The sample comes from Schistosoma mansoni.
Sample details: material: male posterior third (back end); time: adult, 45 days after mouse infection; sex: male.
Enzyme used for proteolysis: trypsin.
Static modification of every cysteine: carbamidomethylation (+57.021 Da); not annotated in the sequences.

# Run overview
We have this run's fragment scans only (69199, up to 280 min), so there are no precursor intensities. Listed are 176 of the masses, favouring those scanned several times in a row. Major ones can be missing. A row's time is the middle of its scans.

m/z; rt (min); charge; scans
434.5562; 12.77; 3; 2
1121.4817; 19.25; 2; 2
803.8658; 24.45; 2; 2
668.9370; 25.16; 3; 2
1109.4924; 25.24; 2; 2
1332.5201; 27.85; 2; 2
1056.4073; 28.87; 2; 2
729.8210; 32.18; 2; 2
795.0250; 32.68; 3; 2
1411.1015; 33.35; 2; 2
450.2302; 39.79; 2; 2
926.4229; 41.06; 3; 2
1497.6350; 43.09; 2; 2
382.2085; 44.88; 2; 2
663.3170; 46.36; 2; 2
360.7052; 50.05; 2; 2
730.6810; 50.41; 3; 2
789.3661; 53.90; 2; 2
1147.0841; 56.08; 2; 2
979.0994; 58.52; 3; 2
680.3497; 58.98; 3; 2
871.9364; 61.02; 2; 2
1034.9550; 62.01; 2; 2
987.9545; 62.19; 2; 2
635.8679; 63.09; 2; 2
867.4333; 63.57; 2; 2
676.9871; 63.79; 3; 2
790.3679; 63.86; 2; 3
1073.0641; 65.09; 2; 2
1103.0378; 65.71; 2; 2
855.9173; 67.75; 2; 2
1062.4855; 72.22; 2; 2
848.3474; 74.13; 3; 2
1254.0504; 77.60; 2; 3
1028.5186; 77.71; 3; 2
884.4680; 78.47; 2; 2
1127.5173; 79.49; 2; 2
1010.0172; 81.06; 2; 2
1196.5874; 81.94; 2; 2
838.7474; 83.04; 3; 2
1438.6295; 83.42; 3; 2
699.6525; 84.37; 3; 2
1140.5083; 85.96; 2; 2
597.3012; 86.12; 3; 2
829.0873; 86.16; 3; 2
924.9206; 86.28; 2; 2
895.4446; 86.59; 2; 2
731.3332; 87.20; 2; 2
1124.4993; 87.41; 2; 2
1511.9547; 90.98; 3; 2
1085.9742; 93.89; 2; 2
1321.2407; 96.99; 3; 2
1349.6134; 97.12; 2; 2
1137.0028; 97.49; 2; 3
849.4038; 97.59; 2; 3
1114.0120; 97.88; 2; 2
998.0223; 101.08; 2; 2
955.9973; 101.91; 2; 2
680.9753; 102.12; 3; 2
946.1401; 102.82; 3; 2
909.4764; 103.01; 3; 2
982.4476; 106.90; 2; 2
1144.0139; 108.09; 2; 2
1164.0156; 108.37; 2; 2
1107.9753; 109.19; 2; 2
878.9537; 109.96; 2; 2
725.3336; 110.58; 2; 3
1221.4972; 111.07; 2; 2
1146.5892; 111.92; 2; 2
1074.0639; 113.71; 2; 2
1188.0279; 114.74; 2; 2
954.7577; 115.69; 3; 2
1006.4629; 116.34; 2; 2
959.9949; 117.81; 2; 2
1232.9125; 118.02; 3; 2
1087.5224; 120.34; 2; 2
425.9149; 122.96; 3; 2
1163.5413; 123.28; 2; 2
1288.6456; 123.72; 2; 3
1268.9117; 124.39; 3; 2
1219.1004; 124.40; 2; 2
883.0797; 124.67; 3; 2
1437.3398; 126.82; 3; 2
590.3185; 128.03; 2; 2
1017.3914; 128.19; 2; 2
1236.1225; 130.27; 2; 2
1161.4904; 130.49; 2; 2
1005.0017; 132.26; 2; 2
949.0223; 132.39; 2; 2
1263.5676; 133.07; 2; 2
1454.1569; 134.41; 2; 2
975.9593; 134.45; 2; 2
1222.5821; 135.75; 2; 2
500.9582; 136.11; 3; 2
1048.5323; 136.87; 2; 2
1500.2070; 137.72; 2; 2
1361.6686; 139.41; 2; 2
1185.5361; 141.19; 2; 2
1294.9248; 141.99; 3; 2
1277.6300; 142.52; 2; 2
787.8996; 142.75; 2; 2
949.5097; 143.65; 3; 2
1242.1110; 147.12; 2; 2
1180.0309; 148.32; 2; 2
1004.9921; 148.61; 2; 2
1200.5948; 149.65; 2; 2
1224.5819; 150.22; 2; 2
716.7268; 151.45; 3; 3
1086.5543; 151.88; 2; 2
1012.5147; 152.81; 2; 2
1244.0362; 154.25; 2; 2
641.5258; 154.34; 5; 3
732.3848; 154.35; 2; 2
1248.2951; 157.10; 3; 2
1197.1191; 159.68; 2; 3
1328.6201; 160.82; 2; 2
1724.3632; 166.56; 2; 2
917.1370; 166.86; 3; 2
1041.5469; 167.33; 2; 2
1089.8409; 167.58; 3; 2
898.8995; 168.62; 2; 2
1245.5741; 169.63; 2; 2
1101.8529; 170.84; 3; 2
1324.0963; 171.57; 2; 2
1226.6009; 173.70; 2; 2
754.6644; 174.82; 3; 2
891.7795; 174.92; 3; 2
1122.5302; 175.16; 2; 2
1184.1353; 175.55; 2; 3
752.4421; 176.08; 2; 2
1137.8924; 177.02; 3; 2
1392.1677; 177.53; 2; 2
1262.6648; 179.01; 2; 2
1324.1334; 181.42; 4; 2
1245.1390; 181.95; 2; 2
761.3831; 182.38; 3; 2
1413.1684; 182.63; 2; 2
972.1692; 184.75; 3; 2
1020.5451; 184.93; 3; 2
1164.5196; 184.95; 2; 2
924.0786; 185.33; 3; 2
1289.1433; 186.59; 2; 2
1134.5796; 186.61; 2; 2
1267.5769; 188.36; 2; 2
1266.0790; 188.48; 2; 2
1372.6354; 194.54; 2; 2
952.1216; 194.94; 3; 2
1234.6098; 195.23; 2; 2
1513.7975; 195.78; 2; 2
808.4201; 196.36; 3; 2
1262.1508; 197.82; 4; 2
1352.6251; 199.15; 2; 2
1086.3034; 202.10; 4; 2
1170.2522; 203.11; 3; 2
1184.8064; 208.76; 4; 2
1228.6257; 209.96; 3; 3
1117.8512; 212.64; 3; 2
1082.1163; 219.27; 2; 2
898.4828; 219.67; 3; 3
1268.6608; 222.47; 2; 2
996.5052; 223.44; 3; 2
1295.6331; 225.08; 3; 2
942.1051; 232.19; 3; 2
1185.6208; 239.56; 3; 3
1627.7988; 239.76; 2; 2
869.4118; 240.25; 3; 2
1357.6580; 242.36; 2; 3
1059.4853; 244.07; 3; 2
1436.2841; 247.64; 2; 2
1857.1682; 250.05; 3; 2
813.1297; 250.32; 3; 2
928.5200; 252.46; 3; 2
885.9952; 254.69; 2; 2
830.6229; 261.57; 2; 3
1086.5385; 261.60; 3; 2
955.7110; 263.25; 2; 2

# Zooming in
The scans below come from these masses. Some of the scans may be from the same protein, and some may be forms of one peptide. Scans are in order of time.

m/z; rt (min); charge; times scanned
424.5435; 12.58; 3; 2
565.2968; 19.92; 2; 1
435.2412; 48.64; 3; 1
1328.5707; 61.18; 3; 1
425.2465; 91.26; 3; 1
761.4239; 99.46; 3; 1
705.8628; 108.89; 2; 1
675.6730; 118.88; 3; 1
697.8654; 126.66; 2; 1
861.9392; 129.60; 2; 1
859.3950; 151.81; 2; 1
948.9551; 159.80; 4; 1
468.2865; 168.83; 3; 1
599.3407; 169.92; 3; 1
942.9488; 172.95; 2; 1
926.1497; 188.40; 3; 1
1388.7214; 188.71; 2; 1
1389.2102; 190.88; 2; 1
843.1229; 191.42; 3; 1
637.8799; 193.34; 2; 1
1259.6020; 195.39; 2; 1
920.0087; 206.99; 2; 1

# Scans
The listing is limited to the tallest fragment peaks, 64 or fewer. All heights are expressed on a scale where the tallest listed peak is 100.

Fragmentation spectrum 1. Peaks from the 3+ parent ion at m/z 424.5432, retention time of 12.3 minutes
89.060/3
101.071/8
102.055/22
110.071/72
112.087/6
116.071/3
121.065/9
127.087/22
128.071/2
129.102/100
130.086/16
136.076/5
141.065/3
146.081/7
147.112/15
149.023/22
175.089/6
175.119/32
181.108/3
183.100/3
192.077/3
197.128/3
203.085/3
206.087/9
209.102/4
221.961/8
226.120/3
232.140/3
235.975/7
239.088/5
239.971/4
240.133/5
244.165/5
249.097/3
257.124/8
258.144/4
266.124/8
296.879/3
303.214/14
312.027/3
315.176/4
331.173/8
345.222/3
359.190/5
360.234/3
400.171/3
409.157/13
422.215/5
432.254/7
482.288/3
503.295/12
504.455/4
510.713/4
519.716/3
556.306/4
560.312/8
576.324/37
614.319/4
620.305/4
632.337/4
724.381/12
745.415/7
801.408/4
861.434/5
Peak identities:
ion	m/z
y1 +R	175.119
y2 +G	232.140
y3 +L	345.222
y4 +H	482.288
y6 +NQ	724.381
y7 +H	861.434
b2 +AM	203.085
a2	175.089
imm. Q	101.071
imm. H	110.071
imm. R-NH3	112.087
Hits:
#1 AMAHHNQHLGR - 99%
From: Putative heterogeneous nuclear ribonucleoprotein (Hnrnp) (A0A3Q0KU69)

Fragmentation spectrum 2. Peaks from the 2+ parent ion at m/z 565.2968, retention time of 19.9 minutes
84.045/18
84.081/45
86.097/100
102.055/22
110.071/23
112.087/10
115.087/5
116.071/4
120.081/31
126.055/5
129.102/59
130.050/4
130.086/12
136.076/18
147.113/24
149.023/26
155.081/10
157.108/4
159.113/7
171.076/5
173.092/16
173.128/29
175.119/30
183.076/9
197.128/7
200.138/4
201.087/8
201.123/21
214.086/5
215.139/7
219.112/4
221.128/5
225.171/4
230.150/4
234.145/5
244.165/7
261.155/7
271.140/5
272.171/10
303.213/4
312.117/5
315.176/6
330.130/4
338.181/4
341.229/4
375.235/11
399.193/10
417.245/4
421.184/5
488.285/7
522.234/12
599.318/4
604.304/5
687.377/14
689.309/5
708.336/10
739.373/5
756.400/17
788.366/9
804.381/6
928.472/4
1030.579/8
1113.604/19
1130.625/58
Peak identities:
ion	m/z
y1 +K	147.113
y4 +QAA	417.245
y5 +A	488.285
y7 +AQ	687.377
b2 +EA	201.087
b3 +E	330.130
y1-H2O	129.102
y1-NH3	130.086
y2-H2O	200.138
y2-NH3	201.123
y6-NH3	599.318
b2-H2O	183.076
b3-H2O	312.117
a1	102.055
a2	173.092
internal AQA	271.140
imm. E-H2O	84.045
imm. K-NH3	84.081
imm. L/I	86.097
Hits:
#1 EAEIAQAQAAK - 99%
From: Exportin-1 (A0A3Q0KKU4)

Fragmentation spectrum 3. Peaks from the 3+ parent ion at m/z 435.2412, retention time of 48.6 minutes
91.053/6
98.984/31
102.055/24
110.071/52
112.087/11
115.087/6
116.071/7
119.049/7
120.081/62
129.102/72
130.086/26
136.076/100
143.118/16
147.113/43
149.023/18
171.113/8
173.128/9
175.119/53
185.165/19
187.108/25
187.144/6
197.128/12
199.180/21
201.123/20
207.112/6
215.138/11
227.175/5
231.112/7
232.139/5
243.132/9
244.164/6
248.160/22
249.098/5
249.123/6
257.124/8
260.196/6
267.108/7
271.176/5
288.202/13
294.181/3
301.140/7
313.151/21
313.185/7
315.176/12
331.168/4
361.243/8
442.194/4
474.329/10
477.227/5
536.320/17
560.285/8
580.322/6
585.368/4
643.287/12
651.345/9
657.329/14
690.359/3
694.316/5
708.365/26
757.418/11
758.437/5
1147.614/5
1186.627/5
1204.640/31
Peak identities:
ion	m/z
y1 +K	147.113
y2 +T	248.160
y3 +L	361.243
y4 +L	474.329
y1-H2O	129.102
y1-NH3	130.086
y2-NH3(2+)	116.071
b3-H2O	313.151
b4-H2O	442.194
imm. E	102.055
Hits:
#1 SKDEQIELLTK - 90%
From: Tr-type G domain-containing protein (A0A5K4F8X9)

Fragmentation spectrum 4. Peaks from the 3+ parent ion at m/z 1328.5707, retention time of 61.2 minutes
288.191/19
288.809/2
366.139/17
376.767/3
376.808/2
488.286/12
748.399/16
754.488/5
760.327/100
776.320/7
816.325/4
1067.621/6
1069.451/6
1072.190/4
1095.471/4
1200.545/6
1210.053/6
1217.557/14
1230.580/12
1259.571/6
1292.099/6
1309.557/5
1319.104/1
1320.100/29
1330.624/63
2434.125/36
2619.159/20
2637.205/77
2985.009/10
Peak identities: none made
Hits: unidentified

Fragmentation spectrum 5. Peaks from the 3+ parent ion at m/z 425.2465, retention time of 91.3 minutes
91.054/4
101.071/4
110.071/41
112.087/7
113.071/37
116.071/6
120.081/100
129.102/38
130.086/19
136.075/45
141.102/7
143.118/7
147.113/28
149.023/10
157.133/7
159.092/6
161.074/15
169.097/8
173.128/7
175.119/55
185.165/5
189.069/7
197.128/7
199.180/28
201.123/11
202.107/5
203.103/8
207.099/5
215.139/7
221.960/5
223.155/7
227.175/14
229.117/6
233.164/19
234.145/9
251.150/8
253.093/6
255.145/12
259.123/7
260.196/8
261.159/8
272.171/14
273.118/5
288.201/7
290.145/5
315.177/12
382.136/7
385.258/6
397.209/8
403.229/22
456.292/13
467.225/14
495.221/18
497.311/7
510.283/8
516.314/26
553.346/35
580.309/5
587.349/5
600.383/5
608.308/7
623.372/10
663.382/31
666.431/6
Peak identities:
ion	m/z
y1 +R	175.119
y2 +P	272.171
y3 +L	385.258
y4 +A	456.292
y5 +P	553.346
y6 +L	666.431
b4	495.221
b5 +I	608.308
y2-NH3	255.145
a2	215.139
a4	467.225
a5	580.309
internal EDH	382.136
imm. H	110.071
imm. R-NH3	112.087
Hits:
#1 LEDHILPALPR - 99%
From: Exportin-1 (A0A3Q0KKU4)

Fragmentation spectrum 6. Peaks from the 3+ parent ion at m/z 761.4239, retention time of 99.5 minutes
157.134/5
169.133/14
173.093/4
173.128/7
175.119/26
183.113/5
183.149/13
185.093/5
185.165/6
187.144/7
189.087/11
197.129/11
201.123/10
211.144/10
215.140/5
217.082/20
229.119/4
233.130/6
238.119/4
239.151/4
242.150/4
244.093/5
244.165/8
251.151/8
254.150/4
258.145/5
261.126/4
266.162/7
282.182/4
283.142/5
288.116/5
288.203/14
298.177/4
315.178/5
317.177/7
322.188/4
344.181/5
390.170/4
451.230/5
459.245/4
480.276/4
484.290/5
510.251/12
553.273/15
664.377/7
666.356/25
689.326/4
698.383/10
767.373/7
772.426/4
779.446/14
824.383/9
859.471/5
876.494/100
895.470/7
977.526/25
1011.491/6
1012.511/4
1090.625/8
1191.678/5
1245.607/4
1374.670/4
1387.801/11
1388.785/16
Peak identities:
ion	m/z
y1 +R	175.119
y4 +TNY	553.273
y5 +L	666.356
y6 +L	779.446
y7 +P	876.494
y8 +T	977.526
y9 +L	1090.625
y10 +T	1191.678
y12 +PV	1387.801
b2 +SE	217.082
b3 +A	288.116
b7	767.373
b8 +K	895.470
y7-NH3	859.471
y8-H2O(2+)	480.276
a2	189.087
internal PV-CO	169.133
internal AT	173.093
internal VT-CO	173.128
internal VT-H2O	183.113
internal PL-CO	183.149
internal TL-CO	187.144
internal PV	197.129
internal VT	201.123
internal PL	211.144
internal TL	215.140
internal QL	242.150
internal LH	251.151
internal HK	266.162
internal PVT	298.177
Hits:
#1 SEATQLHKPVTLTPLLTNYR - 99%
From: Lamin B receptor (ERG24) (A0A3Q0KKM9)

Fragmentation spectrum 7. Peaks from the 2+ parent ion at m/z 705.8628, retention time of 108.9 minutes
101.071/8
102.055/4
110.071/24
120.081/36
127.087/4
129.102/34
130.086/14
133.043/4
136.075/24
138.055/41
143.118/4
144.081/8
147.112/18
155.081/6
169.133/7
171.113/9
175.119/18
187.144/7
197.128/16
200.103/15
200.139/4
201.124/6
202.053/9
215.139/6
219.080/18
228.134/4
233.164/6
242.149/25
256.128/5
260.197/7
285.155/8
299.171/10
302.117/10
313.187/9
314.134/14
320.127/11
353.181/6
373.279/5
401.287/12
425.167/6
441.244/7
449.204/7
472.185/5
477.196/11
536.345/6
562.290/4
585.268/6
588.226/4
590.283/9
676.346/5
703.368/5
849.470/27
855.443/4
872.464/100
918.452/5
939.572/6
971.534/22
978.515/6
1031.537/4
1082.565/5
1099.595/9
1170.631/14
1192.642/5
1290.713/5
Peak identities:
ion	m/z
y1 +K	147.112
y2 +L	260.197
y3 +L	373.279
y4 +Y	536.345
y7 +PTD	849.470
y8 +E	978.515
y10 +TL	1192.642
b2 +AM[Oxidation]	219.080
b3 +T	320.127
y1-H2O	129.102
y1-NH3	130.086
b2-CH4SO	155.081
b3-CH4SO	256.128
b3-H2O	302.117
imm. E	102.055
imm. Y	136.075
Hits:
#1 AM[Oxidation]TLEPTDYLLK - 99%
From: Cathepsin D (A01 family) (G4VEV6)
Probably co-isolated: AAVAQVPVCDLIR (2+, m/z 706.39): y1 175.119, b3 242.149, b4 313.187, y3 401.287, b5 441.244, y5 676.346, y7 872.464, y8 971.534, y9 1099.595, y10 1170.631

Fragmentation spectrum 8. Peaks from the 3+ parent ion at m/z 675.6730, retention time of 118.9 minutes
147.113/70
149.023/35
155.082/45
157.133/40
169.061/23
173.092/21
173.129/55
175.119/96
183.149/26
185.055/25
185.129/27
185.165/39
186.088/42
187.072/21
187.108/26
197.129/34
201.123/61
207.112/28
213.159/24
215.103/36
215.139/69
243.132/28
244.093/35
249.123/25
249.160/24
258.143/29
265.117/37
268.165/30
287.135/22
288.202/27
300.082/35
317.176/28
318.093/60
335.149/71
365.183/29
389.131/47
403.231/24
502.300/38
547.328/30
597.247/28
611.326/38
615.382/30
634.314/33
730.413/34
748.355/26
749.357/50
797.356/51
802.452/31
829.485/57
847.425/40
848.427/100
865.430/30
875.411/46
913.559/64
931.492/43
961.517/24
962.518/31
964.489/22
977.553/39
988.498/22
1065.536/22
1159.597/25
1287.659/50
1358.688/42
Peak identities:
ion	m/z
y1 +K	147.113
y3 +M[Oxidation]A	365.183
y5 +FV	611.326
y9	977.553
b2 +GQ	186.088
b3 +T	287.135
y2-NH3	201.123
y5-CH4SO	547.328
b2-NH3	169.061
Hits:
#1 GQTFGEATQQPGLVFVM[Oxidation]AK - 90%
From: Cathepsin D (A01 family) (G4VEV6)
Probably co-isolated: DSDAIVNWCLR (2+, m/z 674.82): y1 175.119, y2 288.202, b3 318.093, b4 389.131, y4 634.314, y5 748.355, y6 847.425

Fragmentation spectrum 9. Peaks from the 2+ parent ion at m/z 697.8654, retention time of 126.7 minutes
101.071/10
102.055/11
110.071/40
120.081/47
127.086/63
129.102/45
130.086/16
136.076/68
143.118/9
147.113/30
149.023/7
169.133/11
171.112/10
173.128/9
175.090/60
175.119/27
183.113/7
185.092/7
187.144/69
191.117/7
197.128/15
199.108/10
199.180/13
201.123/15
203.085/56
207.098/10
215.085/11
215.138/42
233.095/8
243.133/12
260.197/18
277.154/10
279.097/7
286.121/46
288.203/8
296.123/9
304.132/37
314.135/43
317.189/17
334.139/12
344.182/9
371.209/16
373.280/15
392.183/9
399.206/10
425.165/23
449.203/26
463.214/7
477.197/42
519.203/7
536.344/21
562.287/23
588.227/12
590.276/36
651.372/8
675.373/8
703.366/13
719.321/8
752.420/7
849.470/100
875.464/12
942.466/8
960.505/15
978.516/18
Against scan 7, the neutral mass is about 15.99 Da lighter. The peaks in common include that scan's y1, y2, y3, y4, y7 and y8. Moved by the same mass: that scan's b2 to 203.085, b3 to 304.132.
Peak identities:
ion	m/z
y1 +K	147.113
y2 +L	260.197
y3 +L	373.280
y4 +Y	536.344
y5 +D	651.372
y6 +T	752.420
y7 +P	849.470
y8 +E	978.516
b2 +AM	203.085
b3 +T	304.132
y1-H2O	129.102
y1-NH3	130.086
y8-H2O	960.505
b3-H2O	286.121
b4-H2O	399.206
a2	175.090
internal PTD-H2O	296.123
internal PTD	314.135
internal TLE	344.182
internal DYL	392.183
internal PTDY	477.197
internal PTDYLL	703.366
imm. E	102.055
imm. Y	136.076
Hits:
#1 AMTLEPTDYLLK - 99%
From: Cathepsin D (A01 family) (G4VEV6)

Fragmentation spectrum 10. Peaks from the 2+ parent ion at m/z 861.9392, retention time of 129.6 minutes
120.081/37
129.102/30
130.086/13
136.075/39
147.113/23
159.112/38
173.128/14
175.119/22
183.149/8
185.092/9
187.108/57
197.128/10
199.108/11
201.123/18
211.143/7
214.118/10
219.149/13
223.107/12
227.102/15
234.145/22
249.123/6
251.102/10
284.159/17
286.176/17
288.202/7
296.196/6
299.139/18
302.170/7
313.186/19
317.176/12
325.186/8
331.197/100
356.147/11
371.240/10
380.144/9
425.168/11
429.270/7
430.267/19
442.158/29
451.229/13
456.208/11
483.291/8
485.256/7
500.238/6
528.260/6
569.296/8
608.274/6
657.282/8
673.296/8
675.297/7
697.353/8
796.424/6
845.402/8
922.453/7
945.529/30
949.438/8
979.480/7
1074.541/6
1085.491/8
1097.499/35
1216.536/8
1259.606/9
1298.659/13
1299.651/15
Peak identities:
ion	m/z
y1 +K	147.113
y2 +S	234.145
y3 +P	331.197
y4 +V	430.267
b2 +SV	187.108
b3 +V	286.176
y1-H2O	129.102
y1-NH3	130.086
y3-H2O	313.186
a2	159.112
internal VPS	284.159
imm. F	120.081
Hits:
#1 SVVFDTGSSNLWVPSK - 90%
From: Cathepsin D (A01 family) (G4VEV6)

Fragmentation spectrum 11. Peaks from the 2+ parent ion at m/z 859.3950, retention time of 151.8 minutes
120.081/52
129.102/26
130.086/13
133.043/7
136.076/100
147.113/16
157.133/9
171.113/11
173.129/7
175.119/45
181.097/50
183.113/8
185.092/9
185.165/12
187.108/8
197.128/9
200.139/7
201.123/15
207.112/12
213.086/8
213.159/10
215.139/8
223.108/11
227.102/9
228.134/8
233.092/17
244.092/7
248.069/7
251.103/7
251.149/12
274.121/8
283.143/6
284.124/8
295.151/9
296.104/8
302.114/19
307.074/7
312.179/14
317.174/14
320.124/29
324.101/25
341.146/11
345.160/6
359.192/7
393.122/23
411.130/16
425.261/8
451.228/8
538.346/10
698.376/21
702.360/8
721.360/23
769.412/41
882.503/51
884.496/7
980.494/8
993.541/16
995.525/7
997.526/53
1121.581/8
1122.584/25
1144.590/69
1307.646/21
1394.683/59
Peak identities:
ion	m/z
y1 +R	175.119
y2 +H	312.179
y3 +L	425.261
y4 +L	538.346
y5 +C	698.376
y6 +A	769.412
y7 +I	882.503
y8 +D	997.526
y9 +F	1144.590
y10 +Y	1307.646
y11 +S	1394.683
b2 +YC	324.101
b3 +S	411.130
y2-NH3	295.151
y8-NH3	980.494
b3-H2O	393.122
a2	296.104
internal SY-CO	223.108
internal SY-H2O	233.092
internal CS	248.069
internal SY	251.103
internal LH	251.149
internal CL	274.121
internal IAC	345.160
imm. F	120.081
imm. C(cam)	133.043
imm. Y	136.076
Hits:
#1 YCSYFDIACLLHR - 99%
From: Cathepsin D (A01 family) (G4VEV6)

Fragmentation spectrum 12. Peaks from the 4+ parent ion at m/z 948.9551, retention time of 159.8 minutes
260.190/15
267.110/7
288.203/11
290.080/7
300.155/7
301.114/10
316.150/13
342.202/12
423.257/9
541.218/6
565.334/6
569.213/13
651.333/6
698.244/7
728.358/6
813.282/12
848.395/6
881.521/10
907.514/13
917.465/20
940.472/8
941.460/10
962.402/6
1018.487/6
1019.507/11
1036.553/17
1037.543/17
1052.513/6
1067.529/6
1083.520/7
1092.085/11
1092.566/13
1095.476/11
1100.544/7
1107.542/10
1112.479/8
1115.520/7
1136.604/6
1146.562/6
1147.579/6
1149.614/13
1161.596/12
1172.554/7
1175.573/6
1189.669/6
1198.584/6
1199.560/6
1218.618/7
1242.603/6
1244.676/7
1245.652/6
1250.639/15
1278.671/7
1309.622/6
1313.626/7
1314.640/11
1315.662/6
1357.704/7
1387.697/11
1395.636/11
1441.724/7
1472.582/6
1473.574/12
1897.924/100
Peak identities: none made
Hits: unidentified

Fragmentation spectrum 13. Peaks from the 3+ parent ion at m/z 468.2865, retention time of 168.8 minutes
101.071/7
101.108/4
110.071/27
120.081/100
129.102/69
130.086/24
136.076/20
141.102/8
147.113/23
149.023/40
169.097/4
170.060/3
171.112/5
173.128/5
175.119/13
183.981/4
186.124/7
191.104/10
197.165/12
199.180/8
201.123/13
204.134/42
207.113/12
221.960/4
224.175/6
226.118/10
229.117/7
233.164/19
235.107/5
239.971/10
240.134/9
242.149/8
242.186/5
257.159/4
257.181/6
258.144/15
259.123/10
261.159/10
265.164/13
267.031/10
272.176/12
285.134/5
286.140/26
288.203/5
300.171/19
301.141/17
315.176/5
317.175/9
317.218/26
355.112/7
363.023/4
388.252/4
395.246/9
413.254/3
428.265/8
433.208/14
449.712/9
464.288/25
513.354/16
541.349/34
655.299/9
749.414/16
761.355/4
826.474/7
Peak identities:
ion	m/z
y1 +K	147.113
y2 +G	204.134
y3 +I	317.218
y4 +F	464.288
y7 +GDI	749.414
b2 +KL	242.186
b3 +W	428.265
b4 +I	541.349
b7 +LGD	826.474
y1-H2O	129.102
y1-NH3	130.086
y2-H2O	186.124
b2-H2O	224.175
a1	101.108
a4	513.354
internal LGD	286.140
internal LWI	413.254
internal GDIF	433.208
imm. F	120.081
Hits:
#1 KLWILGDIFIGK - 99%
From: Cathepsin D (A01 family) (G4VEV6)

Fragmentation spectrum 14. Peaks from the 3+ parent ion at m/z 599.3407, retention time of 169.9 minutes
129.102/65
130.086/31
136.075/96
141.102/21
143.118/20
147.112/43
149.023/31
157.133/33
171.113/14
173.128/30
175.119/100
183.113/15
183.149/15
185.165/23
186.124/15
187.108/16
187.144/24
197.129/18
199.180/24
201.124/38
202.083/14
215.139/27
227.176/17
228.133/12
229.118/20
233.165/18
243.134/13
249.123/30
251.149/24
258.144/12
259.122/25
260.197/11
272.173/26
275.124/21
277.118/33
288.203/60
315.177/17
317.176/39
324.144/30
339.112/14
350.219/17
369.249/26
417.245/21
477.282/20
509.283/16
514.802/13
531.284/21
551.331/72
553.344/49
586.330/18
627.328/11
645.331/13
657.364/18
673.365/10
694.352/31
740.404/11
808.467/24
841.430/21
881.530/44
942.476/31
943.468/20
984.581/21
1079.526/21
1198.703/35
Peak identities:
ion	m/z
y1 +R	175.119
y2 +P	272.173
y5 +NLS	586.330
y6 +A	657.364
b5	627.328
b6 +I	740.404
y4-NH3(2+)	228.133
imm. Y	136.075
Hits:
#1 YLHVNILATLANLSPR via the M+1 peak - 50%
From: Dymeclin (A0A3Q0KI24), if the peptide is right

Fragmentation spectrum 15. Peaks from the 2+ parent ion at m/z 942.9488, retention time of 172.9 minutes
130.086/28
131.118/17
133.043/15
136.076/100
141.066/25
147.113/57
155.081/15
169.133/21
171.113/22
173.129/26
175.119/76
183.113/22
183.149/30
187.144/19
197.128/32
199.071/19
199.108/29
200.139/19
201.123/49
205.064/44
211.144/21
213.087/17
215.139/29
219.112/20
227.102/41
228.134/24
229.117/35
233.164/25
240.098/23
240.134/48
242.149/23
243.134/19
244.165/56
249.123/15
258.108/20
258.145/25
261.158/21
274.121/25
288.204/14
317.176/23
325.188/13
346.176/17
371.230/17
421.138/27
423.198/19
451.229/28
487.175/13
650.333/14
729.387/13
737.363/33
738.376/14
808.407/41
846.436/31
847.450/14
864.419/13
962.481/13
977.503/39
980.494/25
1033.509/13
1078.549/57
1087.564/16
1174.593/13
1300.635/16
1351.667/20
Peak identities:
ion	m/z
y1 +K	147.113
y2 +P	244.165
y9	977.503
y10 +T	1078.549
y12 +CL	1351.667
b2 +M[Oxidation]G	205.064
b4 +SE	421.138
y1-NH3	130.086
b2-CH4SO	141.066
imm. C(cam)	133.043
Hits:
#1 M[Oxidation]GSEICLTGFMGLDLPK - 90%
From: Cathepsin D (A01 family) (G4VEV6)

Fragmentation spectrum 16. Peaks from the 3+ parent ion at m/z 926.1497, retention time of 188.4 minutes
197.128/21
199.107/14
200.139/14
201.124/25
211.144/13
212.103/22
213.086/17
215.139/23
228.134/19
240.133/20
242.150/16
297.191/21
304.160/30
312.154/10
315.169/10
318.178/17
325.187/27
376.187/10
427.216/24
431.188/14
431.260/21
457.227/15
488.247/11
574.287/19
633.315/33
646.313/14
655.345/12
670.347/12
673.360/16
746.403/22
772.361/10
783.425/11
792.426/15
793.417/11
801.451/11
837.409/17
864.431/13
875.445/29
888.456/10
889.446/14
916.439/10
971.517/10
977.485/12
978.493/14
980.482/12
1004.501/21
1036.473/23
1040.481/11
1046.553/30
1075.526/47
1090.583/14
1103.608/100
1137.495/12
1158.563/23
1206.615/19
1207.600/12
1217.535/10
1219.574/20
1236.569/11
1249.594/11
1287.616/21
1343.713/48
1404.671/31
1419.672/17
Peak identities:
ion	m/z
y3 +NGK	318.178
y4 +I	431.260
y7 +DFV	792.426
y10 +PTI	1103.608
y25(3+)	888.456
b2 +LP	211.144
b4 +GG	325.187
b8	801.451
b12	1219.574
a4	297.191
Hits:
#1 LPGGIYTVSCGNINNLPTIDFVINGK - 90%
From: Cathepsin D (A01 family) (G4VEV6)

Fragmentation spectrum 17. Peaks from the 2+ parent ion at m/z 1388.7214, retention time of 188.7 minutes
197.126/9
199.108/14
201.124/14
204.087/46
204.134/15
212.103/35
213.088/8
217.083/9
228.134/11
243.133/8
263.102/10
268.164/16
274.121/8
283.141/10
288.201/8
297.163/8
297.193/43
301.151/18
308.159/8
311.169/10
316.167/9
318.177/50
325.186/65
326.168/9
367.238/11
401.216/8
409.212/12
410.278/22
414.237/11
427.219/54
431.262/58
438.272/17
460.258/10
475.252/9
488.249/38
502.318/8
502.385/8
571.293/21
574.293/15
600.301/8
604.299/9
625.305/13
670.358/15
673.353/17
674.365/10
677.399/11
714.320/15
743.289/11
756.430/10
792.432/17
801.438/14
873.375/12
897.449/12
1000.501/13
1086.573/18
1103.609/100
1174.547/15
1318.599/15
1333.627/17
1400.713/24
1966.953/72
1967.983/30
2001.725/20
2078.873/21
Same neutral mass as scan 16, in a different charge state and at about the same time. The peaks in common include scan 16's b4, y3, y4, y7 and y10.
Peak identities:
ion	m/z
y2 +GK	204.134
y3 +N	318.177
y4 +I	431.262
y6 +FV	677.399
y7 +D	792.432
y10 +PTI	1103.609
b3 +LPG	268.164
b4 +G	325.186
b5 +I	438.272
y3-NH3	301.151
y4-NH3	414.237
y10-NH3	1086.573
b19-NH3	1967.983
a4	297.193
a5	410.278
internal PGG	212.103
internal GGI	228.134
internal PTID	427.219
internal IDFV	475.252
internal PGGIY	488.249
internal PTIDFV	673.353
Hits:
#1 LPGGIYTVSCGNINNLPTIDFVINGK - 90%
From: Cathepsin D (A01 family) (G4VEV6)

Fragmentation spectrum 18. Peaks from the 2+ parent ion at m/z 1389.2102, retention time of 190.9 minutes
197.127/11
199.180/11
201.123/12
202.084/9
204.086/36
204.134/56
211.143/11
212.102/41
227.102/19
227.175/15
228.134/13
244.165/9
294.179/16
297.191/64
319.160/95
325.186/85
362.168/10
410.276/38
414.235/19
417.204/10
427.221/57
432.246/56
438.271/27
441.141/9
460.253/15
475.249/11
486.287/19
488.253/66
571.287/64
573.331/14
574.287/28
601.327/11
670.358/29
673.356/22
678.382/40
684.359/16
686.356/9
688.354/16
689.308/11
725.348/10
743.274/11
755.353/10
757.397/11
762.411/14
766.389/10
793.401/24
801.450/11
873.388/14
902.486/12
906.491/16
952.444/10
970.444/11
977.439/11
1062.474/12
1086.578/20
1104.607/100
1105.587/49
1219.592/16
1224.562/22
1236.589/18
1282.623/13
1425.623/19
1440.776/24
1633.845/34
Compared with scan 17, the neutral mass is about 0.98 Da heavier. Shared peaks include scan 17's b4, b5 and y2. Shifted by that mass: that scan's y3 to 319.160, y4 to 432.246, y6 to 678.382, y7 to 793.401.
Peak identities:
ion	m/z
y2 +GK	204.134
y3 +N[Deamidated]	319.160
y4 +I	432.246
y6 +FV	678.382
y7 +D	793.401
y8 +I	906.491
b2 +LP	211.143
b4 +GG	325.186
b5 +I	438.271
b6 +Y	601.327
b8 +TV	801.450
y4-H2O	414.235
y10-H2O	1086.578
a4	297.191
a5	410.276
internal PGG	212.102
internal GGI	228.134
internal DFV	362.168
internal PTID	427.221
internal PGGIY	488.253
internal PTIDF	574.287
internal PTIDFV	673.356
Hits:
#1 LPGGIYTVSCGNINNLPTIDFVIN[Deamidated]GK - 98%
From: Cathepsin D (A01 family) (G4VEV6)

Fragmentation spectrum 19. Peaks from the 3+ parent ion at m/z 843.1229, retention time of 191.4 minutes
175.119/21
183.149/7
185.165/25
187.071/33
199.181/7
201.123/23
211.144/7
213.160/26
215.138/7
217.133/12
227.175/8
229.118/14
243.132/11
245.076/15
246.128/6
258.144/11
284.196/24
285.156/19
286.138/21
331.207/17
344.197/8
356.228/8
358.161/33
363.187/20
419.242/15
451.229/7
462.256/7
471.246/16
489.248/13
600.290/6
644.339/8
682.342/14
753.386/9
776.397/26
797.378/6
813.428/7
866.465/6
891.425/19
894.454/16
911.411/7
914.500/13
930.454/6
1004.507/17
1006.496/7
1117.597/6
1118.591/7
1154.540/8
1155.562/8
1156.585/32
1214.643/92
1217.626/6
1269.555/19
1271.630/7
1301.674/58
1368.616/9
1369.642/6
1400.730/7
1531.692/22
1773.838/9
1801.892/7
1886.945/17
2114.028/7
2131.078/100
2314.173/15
Peak identities:
ion	m/z
y1 +R	175.119
y3 +VG	331.207
y16(2+)	894.454
y17 +V	1886.945
y19 +PF	2131.078
b2 +LV	213.160
b3 +A	284.196
a2	185.165
internal PFV	344.197
Hits:
#1 LVALPFVYSITSSYLSSRPDVGR - 90%
From: Lamin B receptor (ERG24) (A0A3Q0KKM9)
Probably co-isolated: DAVIDELLEYVDKDNDGYVSEK (3+, m/z 843.73): b2 187.071, b3 286.138, y3 363.187, y4 462.256, y6 682.342, y8 911.411, y11 1269.555, y13 1531.692

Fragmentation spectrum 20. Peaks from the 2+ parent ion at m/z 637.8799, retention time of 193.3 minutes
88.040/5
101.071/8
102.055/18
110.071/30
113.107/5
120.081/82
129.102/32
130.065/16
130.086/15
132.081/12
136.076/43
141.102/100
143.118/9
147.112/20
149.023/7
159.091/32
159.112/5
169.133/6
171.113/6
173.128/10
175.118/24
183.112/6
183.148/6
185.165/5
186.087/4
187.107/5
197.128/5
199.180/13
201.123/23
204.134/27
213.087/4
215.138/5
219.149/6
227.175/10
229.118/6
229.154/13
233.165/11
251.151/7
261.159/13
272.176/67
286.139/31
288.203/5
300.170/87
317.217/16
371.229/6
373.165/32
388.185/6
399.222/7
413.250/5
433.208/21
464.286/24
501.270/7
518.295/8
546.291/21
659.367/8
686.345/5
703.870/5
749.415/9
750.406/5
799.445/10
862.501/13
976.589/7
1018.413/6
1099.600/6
Compared with scan 13, this peptide measures about 128.09 Da lighter. Recurring here: scan 13's y1, y2, y3, y4 and y7. Moved by the same mass: that scan's b3 to 300.170 (b2 here), b4 to 413.250 (b3 here).
Peak identities:
ion	m/z
y1 +K	147.112
y2 +G	204.134
y3 +I	317.217
y4 +F	464.286
y7 +GDI	749.415
y8 +L	862.501
b2 +LW	300.170
b3 +I	413.250
y1-H2O	129.102
y1-NH3	130.086
y2-NH3	187.107
a2	272.176
internal LGD	286.139
internal ILGD	399.222
internal GDIF	433.208
imm. D	88.040
imm. F	120.081
imm. W	159.091
Hits:
#1 LWILGDIFIGK - 99%
From: Cathepsin D (A01 family) (G4VEV6)

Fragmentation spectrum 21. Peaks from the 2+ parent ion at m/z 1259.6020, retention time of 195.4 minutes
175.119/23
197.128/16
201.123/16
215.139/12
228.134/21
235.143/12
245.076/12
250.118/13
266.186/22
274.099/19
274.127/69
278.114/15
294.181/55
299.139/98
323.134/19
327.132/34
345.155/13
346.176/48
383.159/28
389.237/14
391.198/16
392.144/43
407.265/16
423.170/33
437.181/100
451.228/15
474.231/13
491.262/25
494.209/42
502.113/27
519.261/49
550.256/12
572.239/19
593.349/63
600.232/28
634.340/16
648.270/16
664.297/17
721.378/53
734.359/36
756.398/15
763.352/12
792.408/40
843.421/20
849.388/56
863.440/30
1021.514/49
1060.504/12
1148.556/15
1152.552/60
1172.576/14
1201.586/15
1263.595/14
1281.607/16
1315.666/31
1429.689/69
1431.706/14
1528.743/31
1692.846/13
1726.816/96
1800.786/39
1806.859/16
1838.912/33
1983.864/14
Peak identities:
ion	m/z
y2 +FK	294.181
y3 +L	407.265
y4 +W	593.349
y5 +Y	756.398
y9	1201.586
y11 +DL	1429.689
y12 +V	1528.743
b2 +YY	327.132
b5 +SGE	600.232
a2	299.139
internal INY	391.198
Hits:
#1 YYSGEINYVDLTEQSYWLFK - 90%
From: Cathepsin D (A01 family) (G4VEV6)
Probably co-isolated: LCYVALDFEQEMGTAASSSALEK (2+, m/z 1260.59): y3 389.237, b3 437.181, y6 634.340, y8 792.408, y9 863.440, y11 1021.514, y12 1152.552, y17 1800.786

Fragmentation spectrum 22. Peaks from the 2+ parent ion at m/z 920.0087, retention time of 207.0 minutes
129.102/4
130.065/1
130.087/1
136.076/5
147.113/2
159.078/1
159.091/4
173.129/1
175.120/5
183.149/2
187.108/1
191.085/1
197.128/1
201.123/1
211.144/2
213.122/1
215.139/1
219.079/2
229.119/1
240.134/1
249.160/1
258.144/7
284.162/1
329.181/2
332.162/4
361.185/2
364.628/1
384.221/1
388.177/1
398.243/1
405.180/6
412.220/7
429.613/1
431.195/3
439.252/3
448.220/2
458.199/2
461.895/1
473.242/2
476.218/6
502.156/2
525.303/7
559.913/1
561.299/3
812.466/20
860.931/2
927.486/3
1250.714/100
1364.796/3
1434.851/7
Peak identities:
ion	m/z
y1 +R	175.120
y6	812.466
y7 +D	927.486
y10 +PLI	1250.714
y12 +AL	1434.851
b3 +SGL	258.144
b4 +M[Oxidation]	405.180
b5 +A	476.218
b3-H2O	240.134
b5-CH4SO	412.220
b5-H2O	458.199
b6-CH4SO	525.303
a5	448.220
internal LP-CO	183.149
internal M[Oxidation]A-CO	191.085
internal LT-H2O	197.128
internal ID-CO	201.123
internal LP	211.144
internal LT	215.139
internal M[Oxidation]A	219.079
internal ID	229.119
internal LM[Oxidation]A	332.162
internal PLID	439.252
imm. Y	136.076
Hits:
#1 SGLM[Oxidation]ALPLIDLTYIFR - 90%
From: Lamin B receptor (ERG24) (A0A3Q0KKM9)

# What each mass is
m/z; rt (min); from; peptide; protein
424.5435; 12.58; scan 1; AMAHHNQHLGR; Putative heterogeneous nuclear ribonucleoprotein (Hnrnp) (A0A3Q0KU69)
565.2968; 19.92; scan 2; EAEIAQAQAAK; Exportin-1 (A0A3Q0KKU4)
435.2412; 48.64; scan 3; SKDEQIELLTK; Tr-type G domain-containing protein (A0A5K4F8X9)
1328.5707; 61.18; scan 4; unknown; -
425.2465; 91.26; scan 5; LEDHILPALPR; Exportin-1 (A0A3Q0KKU4)
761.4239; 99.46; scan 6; SEATQLHKPVTLTPLLTNYR; Lamin B receptor (ERG24) (A0A3Q0KKM9)
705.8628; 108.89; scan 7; AM[Oxidation]TLEPTDYLLK; Cathepsin D (A01 family) (G4VEV6)
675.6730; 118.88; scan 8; GQTFGEATQQPGLVFVM[Oxidation]AK; Cathepsin D (A01 family) (G4VEV6)
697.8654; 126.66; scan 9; AMTLEPTDYLLK; Cathepsin D (A01 family) (G4VEV6)
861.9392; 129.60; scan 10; SVVFDTGSSNLWVPSK; Cathepsin D (A01 family) (G4VEV6)
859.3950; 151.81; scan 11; YCSYFDIACLLHR; Cathepsin D (A01 family) (G4VEV6)
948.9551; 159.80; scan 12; unknown; -
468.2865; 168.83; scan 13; KLWILGDIFIGK; Cathepsin D (A01 family) (G4VEV6)
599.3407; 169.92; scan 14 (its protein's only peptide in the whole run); YLHVNILATLANLSPR via the M+1 peak (uncertain); Dymeclin (A0A3Q0KI24), if the peptide is right (rests on one peptide)
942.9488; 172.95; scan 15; M[Oxidation]GSEICLTGFMGLDLPK; Cathepsin D (A01 family) (G4VEV6)
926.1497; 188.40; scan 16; LPGGIYTVSCGNINNLPTIDFVINGK; Cathepsin D (A01 family) (G4VEV6)
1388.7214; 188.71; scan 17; LPGGIYTVSCGNINNLPTIDFVINGK; Cathepsin D (A01 family) (G4VEV6)
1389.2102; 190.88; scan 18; LPGGIYTVSCGNINNLPTIDFVIN[Deamidated]GK; Cathepsin D (A01 family) (G4VEV6)
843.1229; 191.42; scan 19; LVALPFVYSITSSYLSSRPDVGR; Lamin B receptor (ERG24) (A0A3Q0KKM9)
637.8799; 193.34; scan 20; LWILGDIFIGK; Cathepsin D (A01 family) (G4VEV6)
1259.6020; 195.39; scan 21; YYSGEINYVDLTEQSYWLFK; Cathepsin D (A01 family) (G4VEV6)
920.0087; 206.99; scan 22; SGLM[Oxidation]ALPLIDLTYIFR; Lamin B receptor (ERG24) (A0A3Q0KKM9)

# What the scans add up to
- Scans 2 and 5: 2 peptides of Exportin-1 (A0A3Q0KKU4). These scans cover residues 809-819 and 1045-1055 of its 1075 residues.
- Scans 6, 19 and 22: 3 peptides of Lamin B receptor (ERG24) (A0A3Q0KKM9). These scans cover residues 129-148, 373-388 and 441-463 of its 606 residues.
- Scans 7, 8, 9, 10, 11, 13, 15, 16, 17, 18, 20 and 21: 9 peptides of Cathepsin D (A01 family) (G4VEV6). These scans cover residues 80-108, 152-170, 230-249, 295-332, 336-352 and 354-365 of its 428 residues.